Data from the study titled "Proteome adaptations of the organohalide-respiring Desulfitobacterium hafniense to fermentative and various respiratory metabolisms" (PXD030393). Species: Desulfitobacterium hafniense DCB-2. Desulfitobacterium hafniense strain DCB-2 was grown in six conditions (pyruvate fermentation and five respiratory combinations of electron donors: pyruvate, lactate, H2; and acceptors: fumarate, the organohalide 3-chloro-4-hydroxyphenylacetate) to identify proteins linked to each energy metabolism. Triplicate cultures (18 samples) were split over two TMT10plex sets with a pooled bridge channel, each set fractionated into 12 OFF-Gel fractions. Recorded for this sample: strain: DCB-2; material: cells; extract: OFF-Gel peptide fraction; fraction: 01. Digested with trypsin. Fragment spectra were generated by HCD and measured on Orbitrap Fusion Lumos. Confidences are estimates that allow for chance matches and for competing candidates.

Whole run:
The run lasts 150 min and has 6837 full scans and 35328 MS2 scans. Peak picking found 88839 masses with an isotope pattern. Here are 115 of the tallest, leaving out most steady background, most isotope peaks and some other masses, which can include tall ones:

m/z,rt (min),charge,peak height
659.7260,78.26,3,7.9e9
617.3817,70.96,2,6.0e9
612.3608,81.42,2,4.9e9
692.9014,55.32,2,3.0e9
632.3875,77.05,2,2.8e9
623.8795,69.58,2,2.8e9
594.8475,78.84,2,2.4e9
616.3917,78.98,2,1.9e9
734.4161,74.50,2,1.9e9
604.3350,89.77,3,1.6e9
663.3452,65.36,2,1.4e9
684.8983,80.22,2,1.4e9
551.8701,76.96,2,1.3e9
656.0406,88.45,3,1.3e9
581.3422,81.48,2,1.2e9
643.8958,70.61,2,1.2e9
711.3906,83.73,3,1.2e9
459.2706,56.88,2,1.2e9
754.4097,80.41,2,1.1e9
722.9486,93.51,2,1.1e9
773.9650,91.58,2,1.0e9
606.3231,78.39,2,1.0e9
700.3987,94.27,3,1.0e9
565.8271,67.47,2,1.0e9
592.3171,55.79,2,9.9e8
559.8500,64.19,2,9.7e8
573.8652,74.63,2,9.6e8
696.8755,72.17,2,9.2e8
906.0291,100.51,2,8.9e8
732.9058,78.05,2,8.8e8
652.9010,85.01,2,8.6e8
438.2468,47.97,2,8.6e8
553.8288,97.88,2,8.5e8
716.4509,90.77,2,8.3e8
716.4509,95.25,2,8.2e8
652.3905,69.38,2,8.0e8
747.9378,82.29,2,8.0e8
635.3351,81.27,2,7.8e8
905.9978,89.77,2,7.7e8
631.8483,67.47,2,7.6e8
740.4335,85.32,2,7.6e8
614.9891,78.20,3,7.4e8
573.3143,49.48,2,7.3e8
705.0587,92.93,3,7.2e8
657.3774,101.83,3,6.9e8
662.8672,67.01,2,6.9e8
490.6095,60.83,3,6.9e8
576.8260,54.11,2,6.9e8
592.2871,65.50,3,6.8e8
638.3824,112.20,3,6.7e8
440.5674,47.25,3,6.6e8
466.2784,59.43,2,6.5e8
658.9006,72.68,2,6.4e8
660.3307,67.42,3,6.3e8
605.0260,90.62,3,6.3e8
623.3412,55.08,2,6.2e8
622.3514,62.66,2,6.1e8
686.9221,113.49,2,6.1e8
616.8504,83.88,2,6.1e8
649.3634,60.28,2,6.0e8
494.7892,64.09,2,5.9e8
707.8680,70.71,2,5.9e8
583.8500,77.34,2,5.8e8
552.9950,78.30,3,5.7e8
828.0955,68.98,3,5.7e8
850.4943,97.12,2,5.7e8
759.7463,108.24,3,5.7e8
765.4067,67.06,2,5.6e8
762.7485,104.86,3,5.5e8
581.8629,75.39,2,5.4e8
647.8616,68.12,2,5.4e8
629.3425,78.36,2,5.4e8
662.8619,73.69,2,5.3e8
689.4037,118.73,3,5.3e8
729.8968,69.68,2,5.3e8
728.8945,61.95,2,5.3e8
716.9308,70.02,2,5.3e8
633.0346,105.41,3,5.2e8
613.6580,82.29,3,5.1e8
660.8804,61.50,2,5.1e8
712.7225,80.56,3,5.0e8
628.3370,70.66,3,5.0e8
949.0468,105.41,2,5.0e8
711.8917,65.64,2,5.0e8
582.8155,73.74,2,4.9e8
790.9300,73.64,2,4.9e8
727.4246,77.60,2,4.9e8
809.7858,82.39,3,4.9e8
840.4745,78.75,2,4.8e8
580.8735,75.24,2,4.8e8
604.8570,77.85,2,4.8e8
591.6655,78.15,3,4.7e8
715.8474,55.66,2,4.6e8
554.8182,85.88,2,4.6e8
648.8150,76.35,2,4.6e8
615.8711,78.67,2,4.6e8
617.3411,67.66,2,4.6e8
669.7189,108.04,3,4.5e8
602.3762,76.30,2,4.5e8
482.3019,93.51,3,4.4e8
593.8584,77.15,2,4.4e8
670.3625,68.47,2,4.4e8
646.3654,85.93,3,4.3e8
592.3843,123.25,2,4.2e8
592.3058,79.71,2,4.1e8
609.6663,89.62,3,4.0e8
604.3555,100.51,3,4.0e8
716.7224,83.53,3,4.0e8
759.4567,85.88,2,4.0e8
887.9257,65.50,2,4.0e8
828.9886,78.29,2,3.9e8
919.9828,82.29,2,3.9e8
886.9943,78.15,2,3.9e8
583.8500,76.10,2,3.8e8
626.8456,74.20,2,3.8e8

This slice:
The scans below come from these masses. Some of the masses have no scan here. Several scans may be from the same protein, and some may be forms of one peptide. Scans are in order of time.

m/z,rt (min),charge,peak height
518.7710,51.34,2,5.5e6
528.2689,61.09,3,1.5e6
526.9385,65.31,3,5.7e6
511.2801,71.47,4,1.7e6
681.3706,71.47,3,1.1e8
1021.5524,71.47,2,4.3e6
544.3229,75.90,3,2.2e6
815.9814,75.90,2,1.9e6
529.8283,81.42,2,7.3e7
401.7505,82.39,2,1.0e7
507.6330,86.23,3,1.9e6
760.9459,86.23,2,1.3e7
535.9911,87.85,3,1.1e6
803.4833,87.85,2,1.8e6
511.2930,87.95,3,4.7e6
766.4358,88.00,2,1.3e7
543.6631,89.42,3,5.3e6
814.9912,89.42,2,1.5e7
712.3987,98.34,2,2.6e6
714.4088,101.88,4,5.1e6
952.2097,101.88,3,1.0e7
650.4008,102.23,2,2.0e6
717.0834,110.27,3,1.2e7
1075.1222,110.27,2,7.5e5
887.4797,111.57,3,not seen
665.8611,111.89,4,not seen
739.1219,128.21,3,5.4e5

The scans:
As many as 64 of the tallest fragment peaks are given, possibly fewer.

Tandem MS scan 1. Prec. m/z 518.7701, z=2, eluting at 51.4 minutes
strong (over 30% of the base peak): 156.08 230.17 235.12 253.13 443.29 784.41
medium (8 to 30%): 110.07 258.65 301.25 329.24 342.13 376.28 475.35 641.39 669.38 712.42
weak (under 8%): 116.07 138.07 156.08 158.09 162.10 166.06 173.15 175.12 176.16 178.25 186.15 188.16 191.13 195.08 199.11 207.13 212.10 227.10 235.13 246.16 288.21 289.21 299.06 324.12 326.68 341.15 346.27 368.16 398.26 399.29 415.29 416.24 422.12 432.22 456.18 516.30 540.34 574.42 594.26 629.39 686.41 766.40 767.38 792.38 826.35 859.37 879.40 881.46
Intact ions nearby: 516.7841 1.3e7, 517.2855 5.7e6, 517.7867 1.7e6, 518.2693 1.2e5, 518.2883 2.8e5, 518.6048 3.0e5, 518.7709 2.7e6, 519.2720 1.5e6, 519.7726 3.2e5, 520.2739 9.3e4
Possible sequences: {"(+229.16)-VNPEDPH": 0.98}
Annotation:
156.08  y1
253.13  y2
368.16  y3
594.26  y5
329.24  b1
443.29  b2
540.34  b3
669.38  b4
784.41  b5
881.46  b6
138.07  y1-H2O
235.12  y2-H2O
766.40  b5-H2O
767.38  b5-NH3
301.25  a1
415.29  a2
641.39  a4
199.11  internal PE-CO
212.10  internal NP
227.10  internal PE
324.12  internal PED-H2O
341.15  internal NPE
342.13  internal PED
456.18  internal NPED
110.07  immonium H
230.17  cleaved tag

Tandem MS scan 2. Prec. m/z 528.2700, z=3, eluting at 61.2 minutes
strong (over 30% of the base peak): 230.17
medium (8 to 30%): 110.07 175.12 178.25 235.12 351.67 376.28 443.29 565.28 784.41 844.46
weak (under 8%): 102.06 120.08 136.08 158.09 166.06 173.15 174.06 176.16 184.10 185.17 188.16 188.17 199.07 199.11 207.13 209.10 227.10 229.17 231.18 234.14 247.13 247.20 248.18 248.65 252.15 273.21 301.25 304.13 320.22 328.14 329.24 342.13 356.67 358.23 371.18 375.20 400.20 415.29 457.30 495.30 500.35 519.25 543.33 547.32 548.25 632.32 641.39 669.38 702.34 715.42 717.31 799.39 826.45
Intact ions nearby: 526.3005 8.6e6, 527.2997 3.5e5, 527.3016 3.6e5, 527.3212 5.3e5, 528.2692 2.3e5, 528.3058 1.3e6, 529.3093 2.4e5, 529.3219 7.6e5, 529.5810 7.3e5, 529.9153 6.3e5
Relative to scan 1, the neutral mass is about 546.26 Da heavier. The peaks in common include scan 1's b1, b2, b4 and b5. Moved by the same mass: scan 1's y1 to 702.34 (y5 here), y2 to 799.39 (y6 here).
Possible sequences: {"(+229.16)-VNPEDPHW(+3.99)AER": 0.90}
Annotation:
175.12  y1
375.20  y3
565.28  y4
702.34  y5
351.67  y5²⁺
799.39  y6
400.20  y6²⁺
329.24  b1
443.29  b2
669.38  b4
784.41  b5
158.09  y1-NH3
548.25  y4-NH3
301.25  a1
415.29  a2
641.39  a4
342.13  internal PED
102.06  immonium E
110.07  immonium H
230.17  cleaved tag

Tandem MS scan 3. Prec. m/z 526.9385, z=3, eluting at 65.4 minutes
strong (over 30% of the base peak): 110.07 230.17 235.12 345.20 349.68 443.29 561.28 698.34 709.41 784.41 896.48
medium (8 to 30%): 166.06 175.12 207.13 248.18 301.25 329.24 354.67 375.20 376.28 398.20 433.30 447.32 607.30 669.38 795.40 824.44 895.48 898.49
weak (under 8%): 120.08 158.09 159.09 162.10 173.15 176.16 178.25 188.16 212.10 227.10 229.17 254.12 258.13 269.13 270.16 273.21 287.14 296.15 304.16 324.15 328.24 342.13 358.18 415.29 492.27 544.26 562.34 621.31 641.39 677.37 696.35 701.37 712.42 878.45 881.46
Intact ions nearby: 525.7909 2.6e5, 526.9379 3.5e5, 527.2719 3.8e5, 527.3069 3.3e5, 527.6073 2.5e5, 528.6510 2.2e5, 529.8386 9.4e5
Against scan 2, this peptide measures about 3.99 Da lighter. Shared peaks include that scan's b1, b2, b4, b5, y1 and y3. Shifted by that mass, divided by the ion's charge: that scan's y4 to 561.28, y5 to 698.34, y5²⁺ to 349.68, y6 to 795.40, y6²⁺ to 398.20.
Possible sequences: {"(+229.16)-VNPEDPHWAER": 0.99}
Annotation:
175.12  y1
304.16  y2
375.20  y3
561.28  y4
698.34  y5
349.68  y5²⁺
795.40  y6
398.20  y6²⁺
329.24  b1
443.29  b2
669.38  b4
784.41  b5
881.46  b6
158.09  y1-NH3
287.14  y2-NH3
358.18  y3-NH3
544.26  y4-NH3
301.25  a1
415.29  a2
641.39  a4
207.13  internal PH-CO
212.10  internal NP
227.10  internal PE
235.12  internal PH
258.13  internal WA
296.15  internal HW-CO
324.15  internal HW
342.13  internal PED
110.07  immonium H
159.09  immonium W
230.17  cleaved tag

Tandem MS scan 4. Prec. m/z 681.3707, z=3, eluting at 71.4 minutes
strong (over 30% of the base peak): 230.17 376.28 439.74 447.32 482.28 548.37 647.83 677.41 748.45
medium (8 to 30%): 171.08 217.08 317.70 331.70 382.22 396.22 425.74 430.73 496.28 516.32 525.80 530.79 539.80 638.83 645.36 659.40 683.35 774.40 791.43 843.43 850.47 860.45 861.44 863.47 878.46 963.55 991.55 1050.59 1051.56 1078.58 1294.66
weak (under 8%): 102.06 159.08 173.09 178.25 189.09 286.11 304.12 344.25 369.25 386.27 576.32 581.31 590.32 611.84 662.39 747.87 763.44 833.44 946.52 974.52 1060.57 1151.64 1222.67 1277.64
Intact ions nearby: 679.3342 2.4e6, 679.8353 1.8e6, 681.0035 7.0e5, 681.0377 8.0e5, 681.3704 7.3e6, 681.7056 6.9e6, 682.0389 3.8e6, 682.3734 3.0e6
Possible sequences: {"(+229.16)-RFEESLSTDAETAK(+229.16)": 0.99}
Annotation:
376.28  y1
447.32  y2
548.37  y3
677.41  y4
748.45  y5
863.47  y6
1051.56  y8
386.27  b1
662.39  b3
331.70  b3²⁺
791.43  b4
396.22  b4²⁺
878.46  b5
439.74  b5²⁺
991.55  b6
496.28  b6²⁺
1078.58  b7
539.80  b7²⁺
590.32  b8²⁺
1294.66  b9
647.83  b9²⁺
683.35  b10²⁺
747.87  b11²⁺
659.40  y4-H2O
516.32  b2-NH3
645.36  b3-NH3
774.40  b4-NH3
860.45  b5-H2O
861.44  b5-NH3
430.73  b5-H2O²⁺
974.52  b6-NH3
1060.57  b7-H2O
530.79  b7-H2O²⁺
581.31  b8-H2O²⁺
1277.64  b9-NH3
638.83  b9-H2O²⁺
763.44  a4
850.47  a5
963.55  a6
1050.59  a7
171.08  internal ST-H2O
173.09  internal TA
189.09  internal ST
217.08  internal ES
286.11  internal STD-H2O
304.12  internal STD
102.06  immonium E
230.17  cleaved tag

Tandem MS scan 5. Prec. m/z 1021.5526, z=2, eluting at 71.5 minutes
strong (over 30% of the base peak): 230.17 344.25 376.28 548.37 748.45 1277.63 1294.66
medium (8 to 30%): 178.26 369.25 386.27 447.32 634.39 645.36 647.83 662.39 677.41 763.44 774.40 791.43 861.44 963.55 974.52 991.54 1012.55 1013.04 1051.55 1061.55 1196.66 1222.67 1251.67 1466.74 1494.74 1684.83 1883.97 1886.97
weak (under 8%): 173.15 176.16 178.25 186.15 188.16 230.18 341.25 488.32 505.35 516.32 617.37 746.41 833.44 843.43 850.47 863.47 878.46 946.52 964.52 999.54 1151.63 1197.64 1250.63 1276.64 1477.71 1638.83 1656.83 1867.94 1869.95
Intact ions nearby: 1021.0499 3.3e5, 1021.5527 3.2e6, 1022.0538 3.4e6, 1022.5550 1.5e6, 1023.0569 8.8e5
Same neutral mass as scan 4, in a different charge state and at about the same time. Shared peaks include that scan's b9²⁺, y1, y2, y3, y4, y5, y6 and y8.
Possible sequences: {"(+229.16)-RFEESLSTDAETAK(+229.16)": 0.99}
Annotation:
376.28  y1
447.32  y2
548.37  y3
677.41  y4
748.45  y5
863.47  y6
964.52  y7
1051.55  y8
1251.67  y10
1656.83  y13
386.27  b1
662.39  b3
791.43  b4
878.46  b5
991.54  b6
1294.66  b9
647.83  b9²⁺
1494.74  b11
1638.83  y13-H2O
516.32  b2-NH3
645.36  b3-NH3
774.40  b4-NH3
861.44  b5-NH3
974.52  b6-NH3
1061.55  b7-NH3
1276.64  b9-H2O
1277.63  b9-NH3
1477.71  b11-NH3
505.35  a2
634.39  a3
763.44  a4
850.47  a5
963.55  a6
1466.74  a11
1012.55  precursor-H2O²⁺
1013.04  precursor-NH3²⁺
230.17  cleaved tag

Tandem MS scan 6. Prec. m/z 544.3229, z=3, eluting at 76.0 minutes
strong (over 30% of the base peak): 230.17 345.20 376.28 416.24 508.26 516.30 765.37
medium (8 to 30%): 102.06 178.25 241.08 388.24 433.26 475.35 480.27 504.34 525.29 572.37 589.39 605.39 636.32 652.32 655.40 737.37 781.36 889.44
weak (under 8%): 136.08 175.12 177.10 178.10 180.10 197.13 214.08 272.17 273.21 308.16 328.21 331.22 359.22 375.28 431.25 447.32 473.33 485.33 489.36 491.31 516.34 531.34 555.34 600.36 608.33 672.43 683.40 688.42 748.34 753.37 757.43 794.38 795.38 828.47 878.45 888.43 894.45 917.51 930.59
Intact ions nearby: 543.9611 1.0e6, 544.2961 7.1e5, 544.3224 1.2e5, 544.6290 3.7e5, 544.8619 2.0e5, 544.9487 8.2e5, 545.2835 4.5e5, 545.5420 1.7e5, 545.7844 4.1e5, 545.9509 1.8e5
Possible sequences: {"(+229.16)-TLSPEAEAVGAK(+229.16)": 0.99}
Annotation:
376.28  y1
447.32  y2
504.34  y3
331.22  b1
531.34  b3
757.43  b5
828.47  b6
102.06  immonium E
230.17  cleaved tag

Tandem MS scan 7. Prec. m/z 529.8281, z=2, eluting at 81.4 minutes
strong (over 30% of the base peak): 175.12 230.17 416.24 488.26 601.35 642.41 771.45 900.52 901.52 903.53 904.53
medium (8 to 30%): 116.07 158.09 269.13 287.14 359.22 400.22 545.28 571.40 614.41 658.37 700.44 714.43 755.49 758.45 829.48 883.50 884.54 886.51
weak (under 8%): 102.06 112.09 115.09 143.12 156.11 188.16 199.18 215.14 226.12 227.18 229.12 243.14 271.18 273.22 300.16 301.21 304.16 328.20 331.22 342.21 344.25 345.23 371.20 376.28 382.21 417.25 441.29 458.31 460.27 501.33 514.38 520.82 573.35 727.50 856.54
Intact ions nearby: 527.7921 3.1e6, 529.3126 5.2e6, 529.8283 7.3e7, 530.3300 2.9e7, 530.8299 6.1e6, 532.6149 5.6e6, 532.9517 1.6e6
Possible sequences: {"(+229.16)-EEILGLR": 0.85, "(+229.16)-EEILGIR": 0.10}
Annotation under the best match:
175.12  y1
345.23  y3
458.31  y4
571.40  y5
700.44  y6
359.22  b1
488.26  b2
601.35  b3
714.43  b4
771.45  b5
884.54  b6
158.09  y1-NH3
271.18  y2-NH3
328.20  y3-NH3
441.29  y4-NH3
331.22  a1
460.27  a2
573.35  a3
856.54  a6
520.82  precursor-H2O²⁺
102.06  immonium E
112.09  immonium R-NH3
230.17  cleaved tag

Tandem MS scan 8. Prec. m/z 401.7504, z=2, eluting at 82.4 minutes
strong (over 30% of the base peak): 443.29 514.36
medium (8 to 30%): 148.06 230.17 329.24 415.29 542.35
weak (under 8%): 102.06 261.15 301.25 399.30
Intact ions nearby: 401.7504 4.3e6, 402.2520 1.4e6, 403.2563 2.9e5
Possible sequences: no peptide assigned

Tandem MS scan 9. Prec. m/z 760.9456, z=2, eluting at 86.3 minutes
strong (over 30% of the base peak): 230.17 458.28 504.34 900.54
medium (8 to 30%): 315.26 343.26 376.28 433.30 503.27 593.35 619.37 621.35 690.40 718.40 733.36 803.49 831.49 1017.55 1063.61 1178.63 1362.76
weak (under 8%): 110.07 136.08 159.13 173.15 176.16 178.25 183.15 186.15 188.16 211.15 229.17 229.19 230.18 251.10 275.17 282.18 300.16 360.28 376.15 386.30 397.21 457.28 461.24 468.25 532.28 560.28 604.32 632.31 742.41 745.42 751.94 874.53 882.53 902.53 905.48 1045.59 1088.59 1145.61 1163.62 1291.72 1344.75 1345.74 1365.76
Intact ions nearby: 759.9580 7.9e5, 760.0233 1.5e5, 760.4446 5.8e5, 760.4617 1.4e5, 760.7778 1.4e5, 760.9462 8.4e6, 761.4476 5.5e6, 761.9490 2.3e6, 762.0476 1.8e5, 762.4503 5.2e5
Possible sequences: {"(+229.16)-IDYPIADAGK(+229.16)": 0.99}
Annotation:
376.28  y1
433.30  y2
504.34  y3
619.37  y4
690.40  y5
803.49  y6
900.54  y7
1063.61  y8
1178.63  y9
343.26  b1
458.28  b2
621.35  b3
718.40  b4
831.49  b5
902.53  b6
1017.55  b7
1088.59  b8
1145.61  b9
882.53  y7-H2O
1045.59  y8-H2O
315.26  a1
593.35  a3
874.53  a6
751.94  precursor-H2O²⁺
183.15  internal PI-CO
211.15  internal PI
282.18  internal PIA
300.16  internal IAD
376.15  internal DYP
397.21  internal PIAD
468.25  internal PIADA
136.08  immonium Y
230.17  cleaved tag

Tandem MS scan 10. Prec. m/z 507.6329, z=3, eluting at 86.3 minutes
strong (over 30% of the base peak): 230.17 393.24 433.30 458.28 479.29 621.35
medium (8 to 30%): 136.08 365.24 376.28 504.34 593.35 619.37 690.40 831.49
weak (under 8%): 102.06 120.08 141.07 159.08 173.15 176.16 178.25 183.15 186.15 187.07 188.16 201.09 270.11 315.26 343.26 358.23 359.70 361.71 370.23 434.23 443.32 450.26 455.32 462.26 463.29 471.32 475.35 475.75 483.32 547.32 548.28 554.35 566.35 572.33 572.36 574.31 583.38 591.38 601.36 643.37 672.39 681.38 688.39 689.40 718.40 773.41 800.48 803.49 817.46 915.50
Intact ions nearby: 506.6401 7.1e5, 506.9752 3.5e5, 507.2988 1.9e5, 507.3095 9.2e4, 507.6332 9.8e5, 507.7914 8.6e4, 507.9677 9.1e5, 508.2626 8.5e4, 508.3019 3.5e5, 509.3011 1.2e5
Same neutral mass as scan 9, in a different charge state and at about the same time. Recurring here: that scan's b4, b5, y1, y2, y3, y4, y5 and y6.
Possible sequences: {"(+229.16)-IDYPIADAGK(+229.16)": 0.99}
Annotation:
376.28  y1
433.30  y2
504.34  y3
619.37  y4
690.40  y5
803.49  y6
343.26  b1
458.28  b2
621.35  b3
718.40  b4
831.49  b5
601.36  y4-H2O
672.39  y5-H2O
315.26  a1
593.35  a3
159.08  internal AD-CO
187.07  internal AD
136.08  immonium Y
230.17  cleaved tag

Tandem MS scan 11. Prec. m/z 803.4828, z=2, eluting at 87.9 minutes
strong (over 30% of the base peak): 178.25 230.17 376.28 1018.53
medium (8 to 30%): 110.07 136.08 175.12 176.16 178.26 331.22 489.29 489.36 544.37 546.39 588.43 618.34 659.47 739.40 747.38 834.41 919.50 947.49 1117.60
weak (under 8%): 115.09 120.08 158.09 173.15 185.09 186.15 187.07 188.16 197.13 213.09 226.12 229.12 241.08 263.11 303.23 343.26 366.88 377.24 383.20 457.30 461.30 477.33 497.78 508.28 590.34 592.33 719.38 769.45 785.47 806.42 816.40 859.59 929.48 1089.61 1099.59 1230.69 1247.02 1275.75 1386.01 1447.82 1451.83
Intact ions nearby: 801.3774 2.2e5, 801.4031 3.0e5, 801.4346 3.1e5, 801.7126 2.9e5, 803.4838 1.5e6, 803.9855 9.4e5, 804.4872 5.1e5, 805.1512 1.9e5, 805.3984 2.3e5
Possible sequences: {"(+229.16)-TSAEESLAVLK(+229.16)": 0.99}
Annotation:
376.28  y1
489.36  y2
588.43  y3
659.47  y4
859.59  y6
1275.75  y10
331.22  b1
489.29  b3
618.34  b4
747.38  b5
834.41  b6
947.49  b7
1018.53  b8
1117.60  b9
1230.69  b10
816.40  b6-H2O
929.48  b7-H2O
1099.59  b9-H2O
303.23  a1
461.30  a3
590.34  a4
719.38  a5
806.42  a6
919.50  a7
1089.61  a9
230.17  cleaved tag

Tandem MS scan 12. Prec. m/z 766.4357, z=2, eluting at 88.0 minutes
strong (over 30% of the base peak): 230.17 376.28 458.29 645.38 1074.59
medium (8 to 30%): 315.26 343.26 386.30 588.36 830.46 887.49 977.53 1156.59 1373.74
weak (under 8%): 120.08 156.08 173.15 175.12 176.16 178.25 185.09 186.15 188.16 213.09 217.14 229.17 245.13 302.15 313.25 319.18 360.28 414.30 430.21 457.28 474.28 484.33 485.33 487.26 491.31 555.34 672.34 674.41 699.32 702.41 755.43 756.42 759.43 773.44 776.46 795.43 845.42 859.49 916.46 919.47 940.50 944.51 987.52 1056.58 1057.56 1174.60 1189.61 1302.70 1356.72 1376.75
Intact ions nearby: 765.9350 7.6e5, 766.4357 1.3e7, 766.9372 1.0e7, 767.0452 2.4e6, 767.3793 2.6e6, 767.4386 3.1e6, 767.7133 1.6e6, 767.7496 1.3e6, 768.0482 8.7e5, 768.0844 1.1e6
Possible sequences: {"(+229.16)-IDPFGQGPDK(+229.16)": 0.99}
Annotation:
376.28  y1
491.31  y2
588.36  y3
645.38  y4
773.44  y5
830.46  y6
977.53  y7
1074.59  y8
1189.61  y9
343.26  b1
458.29  b2
555.34  b3
702.41  b4
759.43  b5
887.49  b6
944.51  b7
1156.59  b9
474.28  y2-NH3
755.43  y5-H2O
756.42  y5-NH3
1056.58  y8-H2O
1057.56  y8-NH3
315.26  a1
674.41  a4
859.49  a6
185.09  internal DP-CO
213.09  internal DP
217.14  internal PF-CO
245.13  internal PF
302.15  internal PFG
430.21  internal PFGQ
120.08  immonium F
230.17  cleaved tag

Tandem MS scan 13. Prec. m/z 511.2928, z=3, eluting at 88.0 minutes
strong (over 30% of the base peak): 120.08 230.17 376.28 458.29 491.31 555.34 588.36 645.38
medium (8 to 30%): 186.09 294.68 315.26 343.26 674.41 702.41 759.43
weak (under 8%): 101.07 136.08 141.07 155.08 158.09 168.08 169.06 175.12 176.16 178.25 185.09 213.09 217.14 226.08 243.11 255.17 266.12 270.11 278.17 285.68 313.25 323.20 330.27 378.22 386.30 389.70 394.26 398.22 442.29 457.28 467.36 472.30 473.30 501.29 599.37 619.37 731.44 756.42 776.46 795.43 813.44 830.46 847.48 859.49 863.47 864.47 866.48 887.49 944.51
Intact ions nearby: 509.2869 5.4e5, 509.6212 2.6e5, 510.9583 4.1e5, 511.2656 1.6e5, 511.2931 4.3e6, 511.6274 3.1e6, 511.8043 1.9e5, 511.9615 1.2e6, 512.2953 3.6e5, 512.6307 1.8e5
Same neutral mass as scan 12, in a different charge state and at about the same time. Shared peaks include that scan's b5, b6, b7, y1, y2, y3, y4 and y6.
Possible sequences: {"(+229.16)-IDPFGQGPDK(+229.16)": 0.99}
Annotation:
376.28  y1
491.31  y2
588.36  y3
294.68  y3²⁺
645.38  y4
323.20  y4²⁺
830.46  y6
343.26  b1
458.29  b2
555.34  b3
702.41  b4
759.43  b5
887.49  b6
944.51  b7
473.30  y2-H2O
285.68  y3-H2O²⁺
756.42  y5-NH3
378.22  y5-H2O²⁺
813.44  y6-NH3
315.26  a1
674.41  a4
731.44  a5
859.49  a6
155.08  internal GP
158.09  internal GQ-CO
185.09  internal DP-CO
186.09  internal GQ
213.09  internal DP
243.11  internal GQG
270.11  internal GPD
101.07  immonium Q
120.08  immonium F
230.17  cleaved tag

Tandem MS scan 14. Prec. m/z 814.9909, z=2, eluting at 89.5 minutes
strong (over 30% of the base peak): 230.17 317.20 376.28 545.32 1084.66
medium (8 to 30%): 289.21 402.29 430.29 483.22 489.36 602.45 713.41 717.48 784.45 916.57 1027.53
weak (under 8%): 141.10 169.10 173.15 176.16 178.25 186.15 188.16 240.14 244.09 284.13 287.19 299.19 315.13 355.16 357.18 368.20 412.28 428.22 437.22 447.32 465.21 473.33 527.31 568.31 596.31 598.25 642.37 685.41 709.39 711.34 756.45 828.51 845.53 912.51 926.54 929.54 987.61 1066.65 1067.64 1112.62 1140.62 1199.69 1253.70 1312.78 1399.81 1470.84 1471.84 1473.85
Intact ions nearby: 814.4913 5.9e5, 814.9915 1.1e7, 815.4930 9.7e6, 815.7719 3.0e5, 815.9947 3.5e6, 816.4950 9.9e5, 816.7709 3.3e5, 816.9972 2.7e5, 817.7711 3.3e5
Possible sequences: {"(+229.16)-SIDPAAQDLIK(+229.16)": 0.99}
Annotation:
376.28  y1
489.36  y2
602.45  y3
717.48  y4
845.53  y5
916.57  y6
987.61  y7
1084.66  y8
1199.69  y9
1312.78  y10
317.20  b1
430.29  b2
545.32  b3
642.37  b4
713.41  b5
784.45  b6
912.51  b7
1027.53  b8
1140.62  b9
1253.70  b10
828.51  y5-NH3
1066.65  y8-H2O
1067.64  y8-NH3
412.28  b2-H2O
527.31  b3-H2O
289.21  a1
402.29  a2
685.41  a5
756.45  a6
1112.62  a9
141.10  internal PA-CO
169.10  internal PA
240.14  internal PAA
244.09  internal QD
284.13  internal DPA
315.13  internal AQD
355.16  internal DPAA
357.18  internal QDL
368.20  internal PAAQ
428.22  internal AQDL
483.22  internal PAAQD
596.31  internal PAAQDL
230.17  cleaved tag

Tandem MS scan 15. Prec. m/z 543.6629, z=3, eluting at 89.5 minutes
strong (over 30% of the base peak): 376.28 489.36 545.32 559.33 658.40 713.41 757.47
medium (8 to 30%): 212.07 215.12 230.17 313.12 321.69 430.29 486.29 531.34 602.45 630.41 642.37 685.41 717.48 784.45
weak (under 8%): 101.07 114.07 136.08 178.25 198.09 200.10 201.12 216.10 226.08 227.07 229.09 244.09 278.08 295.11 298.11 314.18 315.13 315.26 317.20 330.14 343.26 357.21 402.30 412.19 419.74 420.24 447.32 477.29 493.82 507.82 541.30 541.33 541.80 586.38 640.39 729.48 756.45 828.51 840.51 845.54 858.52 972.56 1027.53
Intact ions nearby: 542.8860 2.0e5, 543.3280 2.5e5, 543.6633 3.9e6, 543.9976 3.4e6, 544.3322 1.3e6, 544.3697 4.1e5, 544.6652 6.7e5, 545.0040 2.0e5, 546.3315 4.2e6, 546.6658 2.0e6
Same neutral mass as scan 14, at another charge and at about the same time. Recurring here: that scan's b5, b6, b8, y1, y2, y3, y4 and y5.
Possible sequences: {"(+229.16)-SIDPAAQDLIK(+229.16)": 0.99}
Annotation:
376.28  y1
489.36  y2
602.45  y3
717.48  y4
845.54  y5
317.20  b1
430.29  b2
545.32  b3
642.37  b4
713.41  b5
784.45  b6
1027.53  b8
828.51  y5-NH3
402.30  a2
685.41  a5
756.45  a6
315.13  internal AQD
101.07  immonium Q
230.17  cleaved tag

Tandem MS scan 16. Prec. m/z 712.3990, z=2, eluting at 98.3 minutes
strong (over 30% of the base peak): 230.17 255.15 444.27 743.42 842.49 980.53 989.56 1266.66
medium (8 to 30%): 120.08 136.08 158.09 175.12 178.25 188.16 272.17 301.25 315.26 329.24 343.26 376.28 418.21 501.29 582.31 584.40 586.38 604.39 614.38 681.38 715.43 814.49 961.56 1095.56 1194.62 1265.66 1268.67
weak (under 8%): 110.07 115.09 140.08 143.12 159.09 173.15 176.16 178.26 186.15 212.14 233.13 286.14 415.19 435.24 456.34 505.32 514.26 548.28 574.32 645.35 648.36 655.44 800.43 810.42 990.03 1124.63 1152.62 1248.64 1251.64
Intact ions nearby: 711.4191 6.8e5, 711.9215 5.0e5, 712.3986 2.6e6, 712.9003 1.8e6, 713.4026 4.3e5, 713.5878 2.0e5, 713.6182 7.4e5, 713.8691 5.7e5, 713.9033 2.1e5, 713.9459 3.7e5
Possible sequences: {"(+229.16)-VDGIEVFYPR": 0.99}
Annotation:
175.12  y1
272.17  y2
435.24  y3
582.31  y4
681.38  y5
810.42  y6
980.53  y8
1095.56  y9
548.28  y9²⁺
329.24  b1
444.27  b2
501.29  b3
614.38  b4
743.42  b5
842.49  b6
989.56  b7
1152.62  b8
158.09  y1-NH3
255.15  y2-NH3
418.21  y3-NH3
301.25  a1
586.38  a4
715.43  a5
814.49  a6
961.56  a7
1124.63  a8
286.14  internal DGI
415.19  internal DGIE
120.08  immonium F
136.08  immonium Y
230.17  cleaved tag

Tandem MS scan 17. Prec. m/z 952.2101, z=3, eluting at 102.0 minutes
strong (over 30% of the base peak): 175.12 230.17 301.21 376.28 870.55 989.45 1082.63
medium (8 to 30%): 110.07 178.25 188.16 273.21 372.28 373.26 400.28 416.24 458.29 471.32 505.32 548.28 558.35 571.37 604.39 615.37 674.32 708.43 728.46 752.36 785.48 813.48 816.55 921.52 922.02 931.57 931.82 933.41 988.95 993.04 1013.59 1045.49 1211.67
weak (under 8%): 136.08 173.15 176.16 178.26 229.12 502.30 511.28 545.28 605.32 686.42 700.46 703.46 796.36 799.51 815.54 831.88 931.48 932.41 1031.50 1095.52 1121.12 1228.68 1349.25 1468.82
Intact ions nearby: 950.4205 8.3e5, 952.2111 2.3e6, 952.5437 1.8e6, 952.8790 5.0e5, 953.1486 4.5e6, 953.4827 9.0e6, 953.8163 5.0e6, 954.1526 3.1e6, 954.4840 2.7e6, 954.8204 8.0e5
Possible sequences: {"(+229.16)-AVASGLGIDSEGK(+229.16)EPDALALEVVR": 0.99}
Annotation:
175.12  y1
373.26  y3
502.30  y4
686.42  y6
799.51  y7
870.55  y8
1082.63  y10
1211.67  y11
813.48  y13²⁺
921.52  y15²⁺
301.21  b1
400.28  b2
471.32  b3
558.35  b4
615.37  b5
728.46  b6
785.48  b7
1013.59  b9
993.04  b16²⁺
273.21  a1
372.28  a2
700.46  a6
229.12  internal ID
230.17  cleaved tag
922.02  y15²⁺ M+1

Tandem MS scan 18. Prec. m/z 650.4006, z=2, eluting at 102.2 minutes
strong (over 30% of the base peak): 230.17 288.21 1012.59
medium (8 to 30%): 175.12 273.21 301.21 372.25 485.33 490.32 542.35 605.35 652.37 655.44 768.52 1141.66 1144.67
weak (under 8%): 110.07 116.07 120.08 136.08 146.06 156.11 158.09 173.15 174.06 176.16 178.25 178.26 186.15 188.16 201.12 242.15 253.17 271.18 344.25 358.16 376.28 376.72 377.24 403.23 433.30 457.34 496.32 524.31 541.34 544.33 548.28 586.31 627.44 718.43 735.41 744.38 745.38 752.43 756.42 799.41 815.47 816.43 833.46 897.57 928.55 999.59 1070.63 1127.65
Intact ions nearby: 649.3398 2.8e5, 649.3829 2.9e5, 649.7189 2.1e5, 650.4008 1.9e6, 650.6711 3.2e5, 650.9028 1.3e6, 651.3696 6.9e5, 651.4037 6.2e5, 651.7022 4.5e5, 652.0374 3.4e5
Possible sequences: {"(+229.16)-AALGLIEDIR": 0.99}
Annotation:
175.12  y1
288.21  y2
403.23  y3
815.47  y7
928.55  y8
999.59  y9
301.21  b1
372.25  b2
485.33  b3
542.35  b4
655.44  b5
768.52  b6
897.57  b7
1012.59  b8
158.09  y1-NH3
271.18  y2-NH3
273.21  a1
344.25  a2
457.34  a3
627.44  a5
242.15  internal ALG
358.16  internal IED
230.17  cleaved tag

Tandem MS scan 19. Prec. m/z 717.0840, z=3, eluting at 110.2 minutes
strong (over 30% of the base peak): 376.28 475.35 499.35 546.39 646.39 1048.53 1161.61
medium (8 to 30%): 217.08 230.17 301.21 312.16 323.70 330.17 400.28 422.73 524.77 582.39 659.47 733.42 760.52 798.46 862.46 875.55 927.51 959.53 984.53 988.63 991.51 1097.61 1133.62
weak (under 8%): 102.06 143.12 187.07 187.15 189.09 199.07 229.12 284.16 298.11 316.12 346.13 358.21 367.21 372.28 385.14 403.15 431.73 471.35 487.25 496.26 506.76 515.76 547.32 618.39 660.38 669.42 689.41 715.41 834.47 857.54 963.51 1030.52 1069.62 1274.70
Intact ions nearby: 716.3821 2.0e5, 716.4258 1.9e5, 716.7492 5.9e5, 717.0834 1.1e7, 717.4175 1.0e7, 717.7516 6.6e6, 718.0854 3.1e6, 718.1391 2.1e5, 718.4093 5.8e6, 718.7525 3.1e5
Possible sequences: {"(+229.16)-AVVM(+15.99)SEEGLLDTLAVK(+229.16)": 0.99}
Annotation:
376.28  y1
475.35  y2
546.39  y3
659.47  y4
760.52  y5
875.55  y6
988.63  y7
301.21  b1
400.28  b2
499.35  b3
646.39  b4
733.42  b5
862.46  b6
991.51  b7
1048.53  b8
1161.61  b9
1274.70  b10
857.54  y6-H2O
582.39  b4-CH4SO
669.42  b5-CH4SO
715.41  b5-H2O
798.46  b6-CH4SO
927.51  b7-CH4SO
984.53  b8-CH4SO
1030.52  b8-H2O
1097.61  b9-CH4SO
372.28  a2
471.35  a3
618.39  a4
834.47  a6
963.51  a7
1133.62  a9
187.07  internal EG
189.09  internal SE-CO
199.07  internal SE-H2O
217.08  internal SE
229.12  internal LD
298.11  internal EEG-H2O
312.16  internal LDT-H2O
316.12  internal EEG
330.17  internal LDT
346.13  internal SEE
403.15  internal SEEG
102.06  immonium E
230.17  cleaved tag

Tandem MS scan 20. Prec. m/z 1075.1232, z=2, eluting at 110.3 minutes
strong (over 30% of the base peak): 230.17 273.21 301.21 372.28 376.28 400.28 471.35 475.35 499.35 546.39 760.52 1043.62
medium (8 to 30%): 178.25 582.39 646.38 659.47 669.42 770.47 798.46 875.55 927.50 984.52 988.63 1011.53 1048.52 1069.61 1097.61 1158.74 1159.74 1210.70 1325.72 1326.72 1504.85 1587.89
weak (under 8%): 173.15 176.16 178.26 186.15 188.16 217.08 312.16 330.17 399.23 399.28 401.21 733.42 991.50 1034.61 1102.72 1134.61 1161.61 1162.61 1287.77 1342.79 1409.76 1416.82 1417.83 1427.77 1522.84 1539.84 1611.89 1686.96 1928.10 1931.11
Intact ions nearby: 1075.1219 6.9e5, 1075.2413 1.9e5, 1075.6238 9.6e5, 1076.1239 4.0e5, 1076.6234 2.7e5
Same neutral mass as scan 19, at another charge and at about the same time. The peaks in common include scan 19's b9, y1, y2, y3, y4, y5, y6 and y7.
Possible sequences: {"(+229.16)-AVVM(+15.99)SEEGLLDTLAVK(+229.16)": 0.99}
Annotation:
376.28  y1
475.35  y2
546.39  y3
659.47  y4
760.52  y5
875.55  y6
988.63  y7
1158.74  y9
1287.77  y10
1416.82  y11
301.21  b1
400.28  b2
499.35  b3
646.38  b4
733.42  b5
991.50  b7
1048.52  b8
1161.61  b9
582.39  b4-CH4SO
669.42  b5-CH4SO
798.46  b6-CH4SO
927.50  b7-CH4SO
984.52  b8-CH4SO
1097.61  b9-CH4SO
1210.70  b10-CH4SO
1325.72  b11-CH4SO
273.21  a1
372.28  a2
471.35  a3
217.08  internal SE
312.16  internal LDT-H2O
330.17  internal LDT
399.23  internal GLLD
401.21  internal DTLA
230.17  cleaved tag
1159.74  y9 M+1

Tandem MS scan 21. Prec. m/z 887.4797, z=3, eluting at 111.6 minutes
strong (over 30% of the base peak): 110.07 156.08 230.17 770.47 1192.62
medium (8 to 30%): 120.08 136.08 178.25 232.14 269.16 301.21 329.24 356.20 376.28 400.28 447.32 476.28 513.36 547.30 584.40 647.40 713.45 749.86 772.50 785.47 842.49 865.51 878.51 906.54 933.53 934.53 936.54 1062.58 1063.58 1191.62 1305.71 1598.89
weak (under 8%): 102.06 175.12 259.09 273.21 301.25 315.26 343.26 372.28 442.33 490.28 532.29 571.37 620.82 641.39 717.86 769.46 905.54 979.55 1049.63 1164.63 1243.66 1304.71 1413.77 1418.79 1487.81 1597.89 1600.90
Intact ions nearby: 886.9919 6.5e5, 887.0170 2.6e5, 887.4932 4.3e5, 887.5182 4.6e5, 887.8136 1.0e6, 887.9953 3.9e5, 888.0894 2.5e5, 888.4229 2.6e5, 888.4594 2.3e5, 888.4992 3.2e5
Possible sequences: {"(+229.16)-VIEVDGHNM(+15.99)EELLAAFAEAK(+229.16)": 0.99}
Annotation:
376.28  y1
447.32  y2
647.40  y4
865.51  y6
936.54  y7
1049.63  y8
329.24  b1
442.33  b2
571.37  b3
785.47  b5
842.49  b6
979.55  b7
490.28  b7²⁺
547.30  b8²⁺
620.82  b9²⁺
749.86  b11²⁺
301.25  a1
102.06  immonium E
110.07  immonium H
120.08  immonium F
230.17  cleaved tag

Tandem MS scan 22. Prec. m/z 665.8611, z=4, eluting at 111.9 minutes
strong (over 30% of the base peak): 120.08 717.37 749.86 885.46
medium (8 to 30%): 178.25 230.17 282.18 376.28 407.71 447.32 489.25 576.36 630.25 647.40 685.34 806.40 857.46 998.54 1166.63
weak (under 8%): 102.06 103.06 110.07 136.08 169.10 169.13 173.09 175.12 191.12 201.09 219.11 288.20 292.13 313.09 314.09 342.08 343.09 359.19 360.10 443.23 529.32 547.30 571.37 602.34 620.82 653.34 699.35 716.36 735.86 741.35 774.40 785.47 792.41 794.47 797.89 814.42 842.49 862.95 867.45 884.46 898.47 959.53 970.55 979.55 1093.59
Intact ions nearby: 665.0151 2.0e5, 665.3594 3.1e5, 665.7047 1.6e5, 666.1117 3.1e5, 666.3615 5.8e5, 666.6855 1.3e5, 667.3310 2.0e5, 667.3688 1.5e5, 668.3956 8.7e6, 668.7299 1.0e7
Same neutral mass as scan 21, in a different charge state and at about the same time. Shared peaks include that scan's b6, b7, b8²⁺, b9²⁺, b11²⁺, y1, y2 and y4.
Possible sequences: {"(+229.16)-VIEVDGHNM(+15.99)EELLAAFAEAK(+229.16)": 0.99}
Annotation:
376.28  y1
447.32  y2
576.36  y3
647.40  y4
794.47  y5
571.37  b3
785.47  b5
842.49  b6
979.55  b7
1093.59  b8
547.30  b8²⁺
620.82  b9²⁺
685.34  b10²⁺
749.86  b11²⁺
806.40  b12²⁺
862.95  b13²⁺
898.47  b14²⁺
741.35  b11-NH3²⁺
797.89  b12-NH3²⁺
102.06  immonium E
110.07  immonium H
120.08  immonium F
230.17  cleaved tag

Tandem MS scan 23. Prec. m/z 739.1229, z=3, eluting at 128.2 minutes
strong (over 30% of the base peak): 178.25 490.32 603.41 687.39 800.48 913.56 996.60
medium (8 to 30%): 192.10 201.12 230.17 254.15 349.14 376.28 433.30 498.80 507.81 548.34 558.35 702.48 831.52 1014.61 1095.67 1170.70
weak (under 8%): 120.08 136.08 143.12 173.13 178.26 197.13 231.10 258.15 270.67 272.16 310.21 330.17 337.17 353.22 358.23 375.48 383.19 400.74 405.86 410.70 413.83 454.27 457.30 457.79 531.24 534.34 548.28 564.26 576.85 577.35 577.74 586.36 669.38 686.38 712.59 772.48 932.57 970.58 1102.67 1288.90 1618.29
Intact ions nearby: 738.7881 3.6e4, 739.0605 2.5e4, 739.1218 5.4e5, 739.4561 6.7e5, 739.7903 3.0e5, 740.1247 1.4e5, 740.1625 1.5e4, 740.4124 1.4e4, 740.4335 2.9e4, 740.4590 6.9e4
Possible sequences: {"(+229.16)-QVTELLTVGLTEVIGGK(+229.16)": 0.99}
Annotation:
376.28  y1
433.30  y2
490.32  y3
603.41  y4
702.48  y5
831.52  y6
932.57  y7
1102.67  y9
358.23  b1
457.30  b2
558.35  b3
687.39  b4
800.48  b5
913.56  b6
1014.61  b7
1170.70  b9
669.38  b4-H2O
996.60  b7-H2O
1095.67  b8-H2O
772.48  a5
173.13  internal VT-CO
201.12  internal VT
231.10  internal TE
254.15  internal GLT-H2O
258.15  internal TVG
272.16  internal GLT
330.17  internal VTE
230.17  cleaved tag

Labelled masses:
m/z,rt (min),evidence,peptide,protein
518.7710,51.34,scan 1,(+229.16)-VNPEDPH,Transketolase domain protein (B8FYY8)
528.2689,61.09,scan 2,(+229.16)-VNPEDPHW(+3.99)AER,Transketolase domain protein (B8FYY8)
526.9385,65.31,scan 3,(+229.16)-VNPEDPHWAER,Transketolase domain protein (B8FYY8)
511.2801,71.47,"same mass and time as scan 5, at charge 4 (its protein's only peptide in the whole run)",(+229.16)-RFEESLSTDAETAK(+229.16),rpsT (rests on one peptide)
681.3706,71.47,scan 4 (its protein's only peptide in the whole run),(+229.16)-RFEESLSTDAETAK(+229.16),rpsT (rests on one peptide)
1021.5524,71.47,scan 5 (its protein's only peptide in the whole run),(+229.16)-RFEESLSTDAETAK(+229.16),rpsT (rests on one peptide)
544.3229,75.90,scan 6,(+229.16)-TLSPEAEAVGAK(+229.16),Carbon monoxide dehydrogenase (B8FX59)
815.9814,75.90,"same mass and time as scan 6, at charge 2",(+229.16)-TLSPEAEAVGAK(+229.16),Carbon monoxide dehydrogenase (B8FX59)
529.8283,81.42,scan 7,(+229.16)-EEILGLR,Transketolase domain protein (B8FYY8)
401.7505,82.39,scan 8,unknown,-
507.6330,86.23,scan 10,(+229.16)-IDYPIADAGK(+229.16),Carbon monoxide dehydrogenase (B8FX59)
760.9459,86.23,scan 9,(+229.16)-IDYPIADAGK(+229.16),Carbon monoxide dehydrogenase (B8FX59)
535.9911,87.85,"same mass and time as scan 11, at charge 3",(+229.16)-TSAEESLAVLK(+229.16),CoA-substrate-specific enzyme activase (B8FSD8)
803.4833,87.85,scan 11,(+229.16)-TSAEESLAVLK(+229.16),CoA-substrate-specific enzyme activase (B8FSD8)
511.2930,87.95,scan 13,(+229.16)-IDPFGQGPDK(+229.16),Carbon monoxide dehydrogenase (B8FX59)
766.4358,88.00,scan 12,(+229.16)-IDPFGQGPDK(+229.16),Carbon monoxide dehydrogenase (B8FX59)
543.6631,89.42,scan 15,(+229.16)-SIDPAAQDLIK(+229.16),Carbon monoxide dehydrogenase (B8FX59)
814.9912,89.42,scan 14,(+229.16)-SIDPAAQDLIK(+229.16),Carbon monoxide dehydrogenase (B8FX59)
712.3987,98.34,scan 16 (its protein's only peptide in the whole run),(+229.16)-VDGIEVFYPR,Glycosyl transferase group 1 (B8FWJ8) (rests on one peptide)
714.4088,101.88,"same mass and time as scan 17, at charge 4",(+229.16)-AVASGLGIDSEGK(+229.16)EPDALALEVVR,Carbon monoxide dehydrogenase (B8FX59)
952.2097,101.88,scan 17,(+229.16)-AVASGLGIDSEGK(+229.16)EPDALALEVVR,Carbon monoxide dehydrogenase (B8FX59)
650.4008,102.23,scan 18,(+229.16)-AALGLIEDIR,Carbon monoxide dehydrogenase (B8FX59)
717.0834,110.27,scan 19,(+229.16)-AVVM(+15.99)SEEGLLDTLAVK(+229.16),CoA-substrate-specific enzyme activase (B8FSD8)
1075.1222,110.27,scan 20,(+229.16)-AVVM(+15.99)SEEGLLDTLAVK(+229.16),CoA-substrate-specific enzyme activase (B8FSD8)
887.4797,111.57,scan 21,(+229.16)-VIEVDGHNM(+15.99)EELLAAFAEAK(+229.16),Transketolase domain protein (B8FYY8)
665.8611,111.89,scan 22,(+229.16)-VIEVDGHNM(+15.99)EELLAAFAEAK(+229.16),Transketolase domain protein (B8FYY8)
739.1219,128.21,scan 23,(+229.16)-QVTELLTVGLTEVIGGK(+229.16),Carbon monoxide dehydrogenase (B8FX59)

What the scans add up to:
- Scans 1, 2, 3, 7, 21 and 22: 4 peptides of Transketolase domain protein (Dhaf_4745, B8FYY8). These scans cover residues 50-60, 87-93 and 205-224 of its 277 residues.
- Scans 6, 9, 10, 12, 13, 14, 15, 17, 18 and 23: 7 peptides of Carbon monoxide dehydrogenase (Dhaf_0882, B8FX59). These scans cover residues 6-16, 56-65, 110-119, 122-145, 274-285, 590-606 and 616-625 of its 635 residues.
- Scans 11, 19 and 20: 2 peptides of CoA-substrate-specific enzyme activase (Dhaf_3911, B8FSD8). These scans cover residues 17-32 and 39-49 of its 264 residues.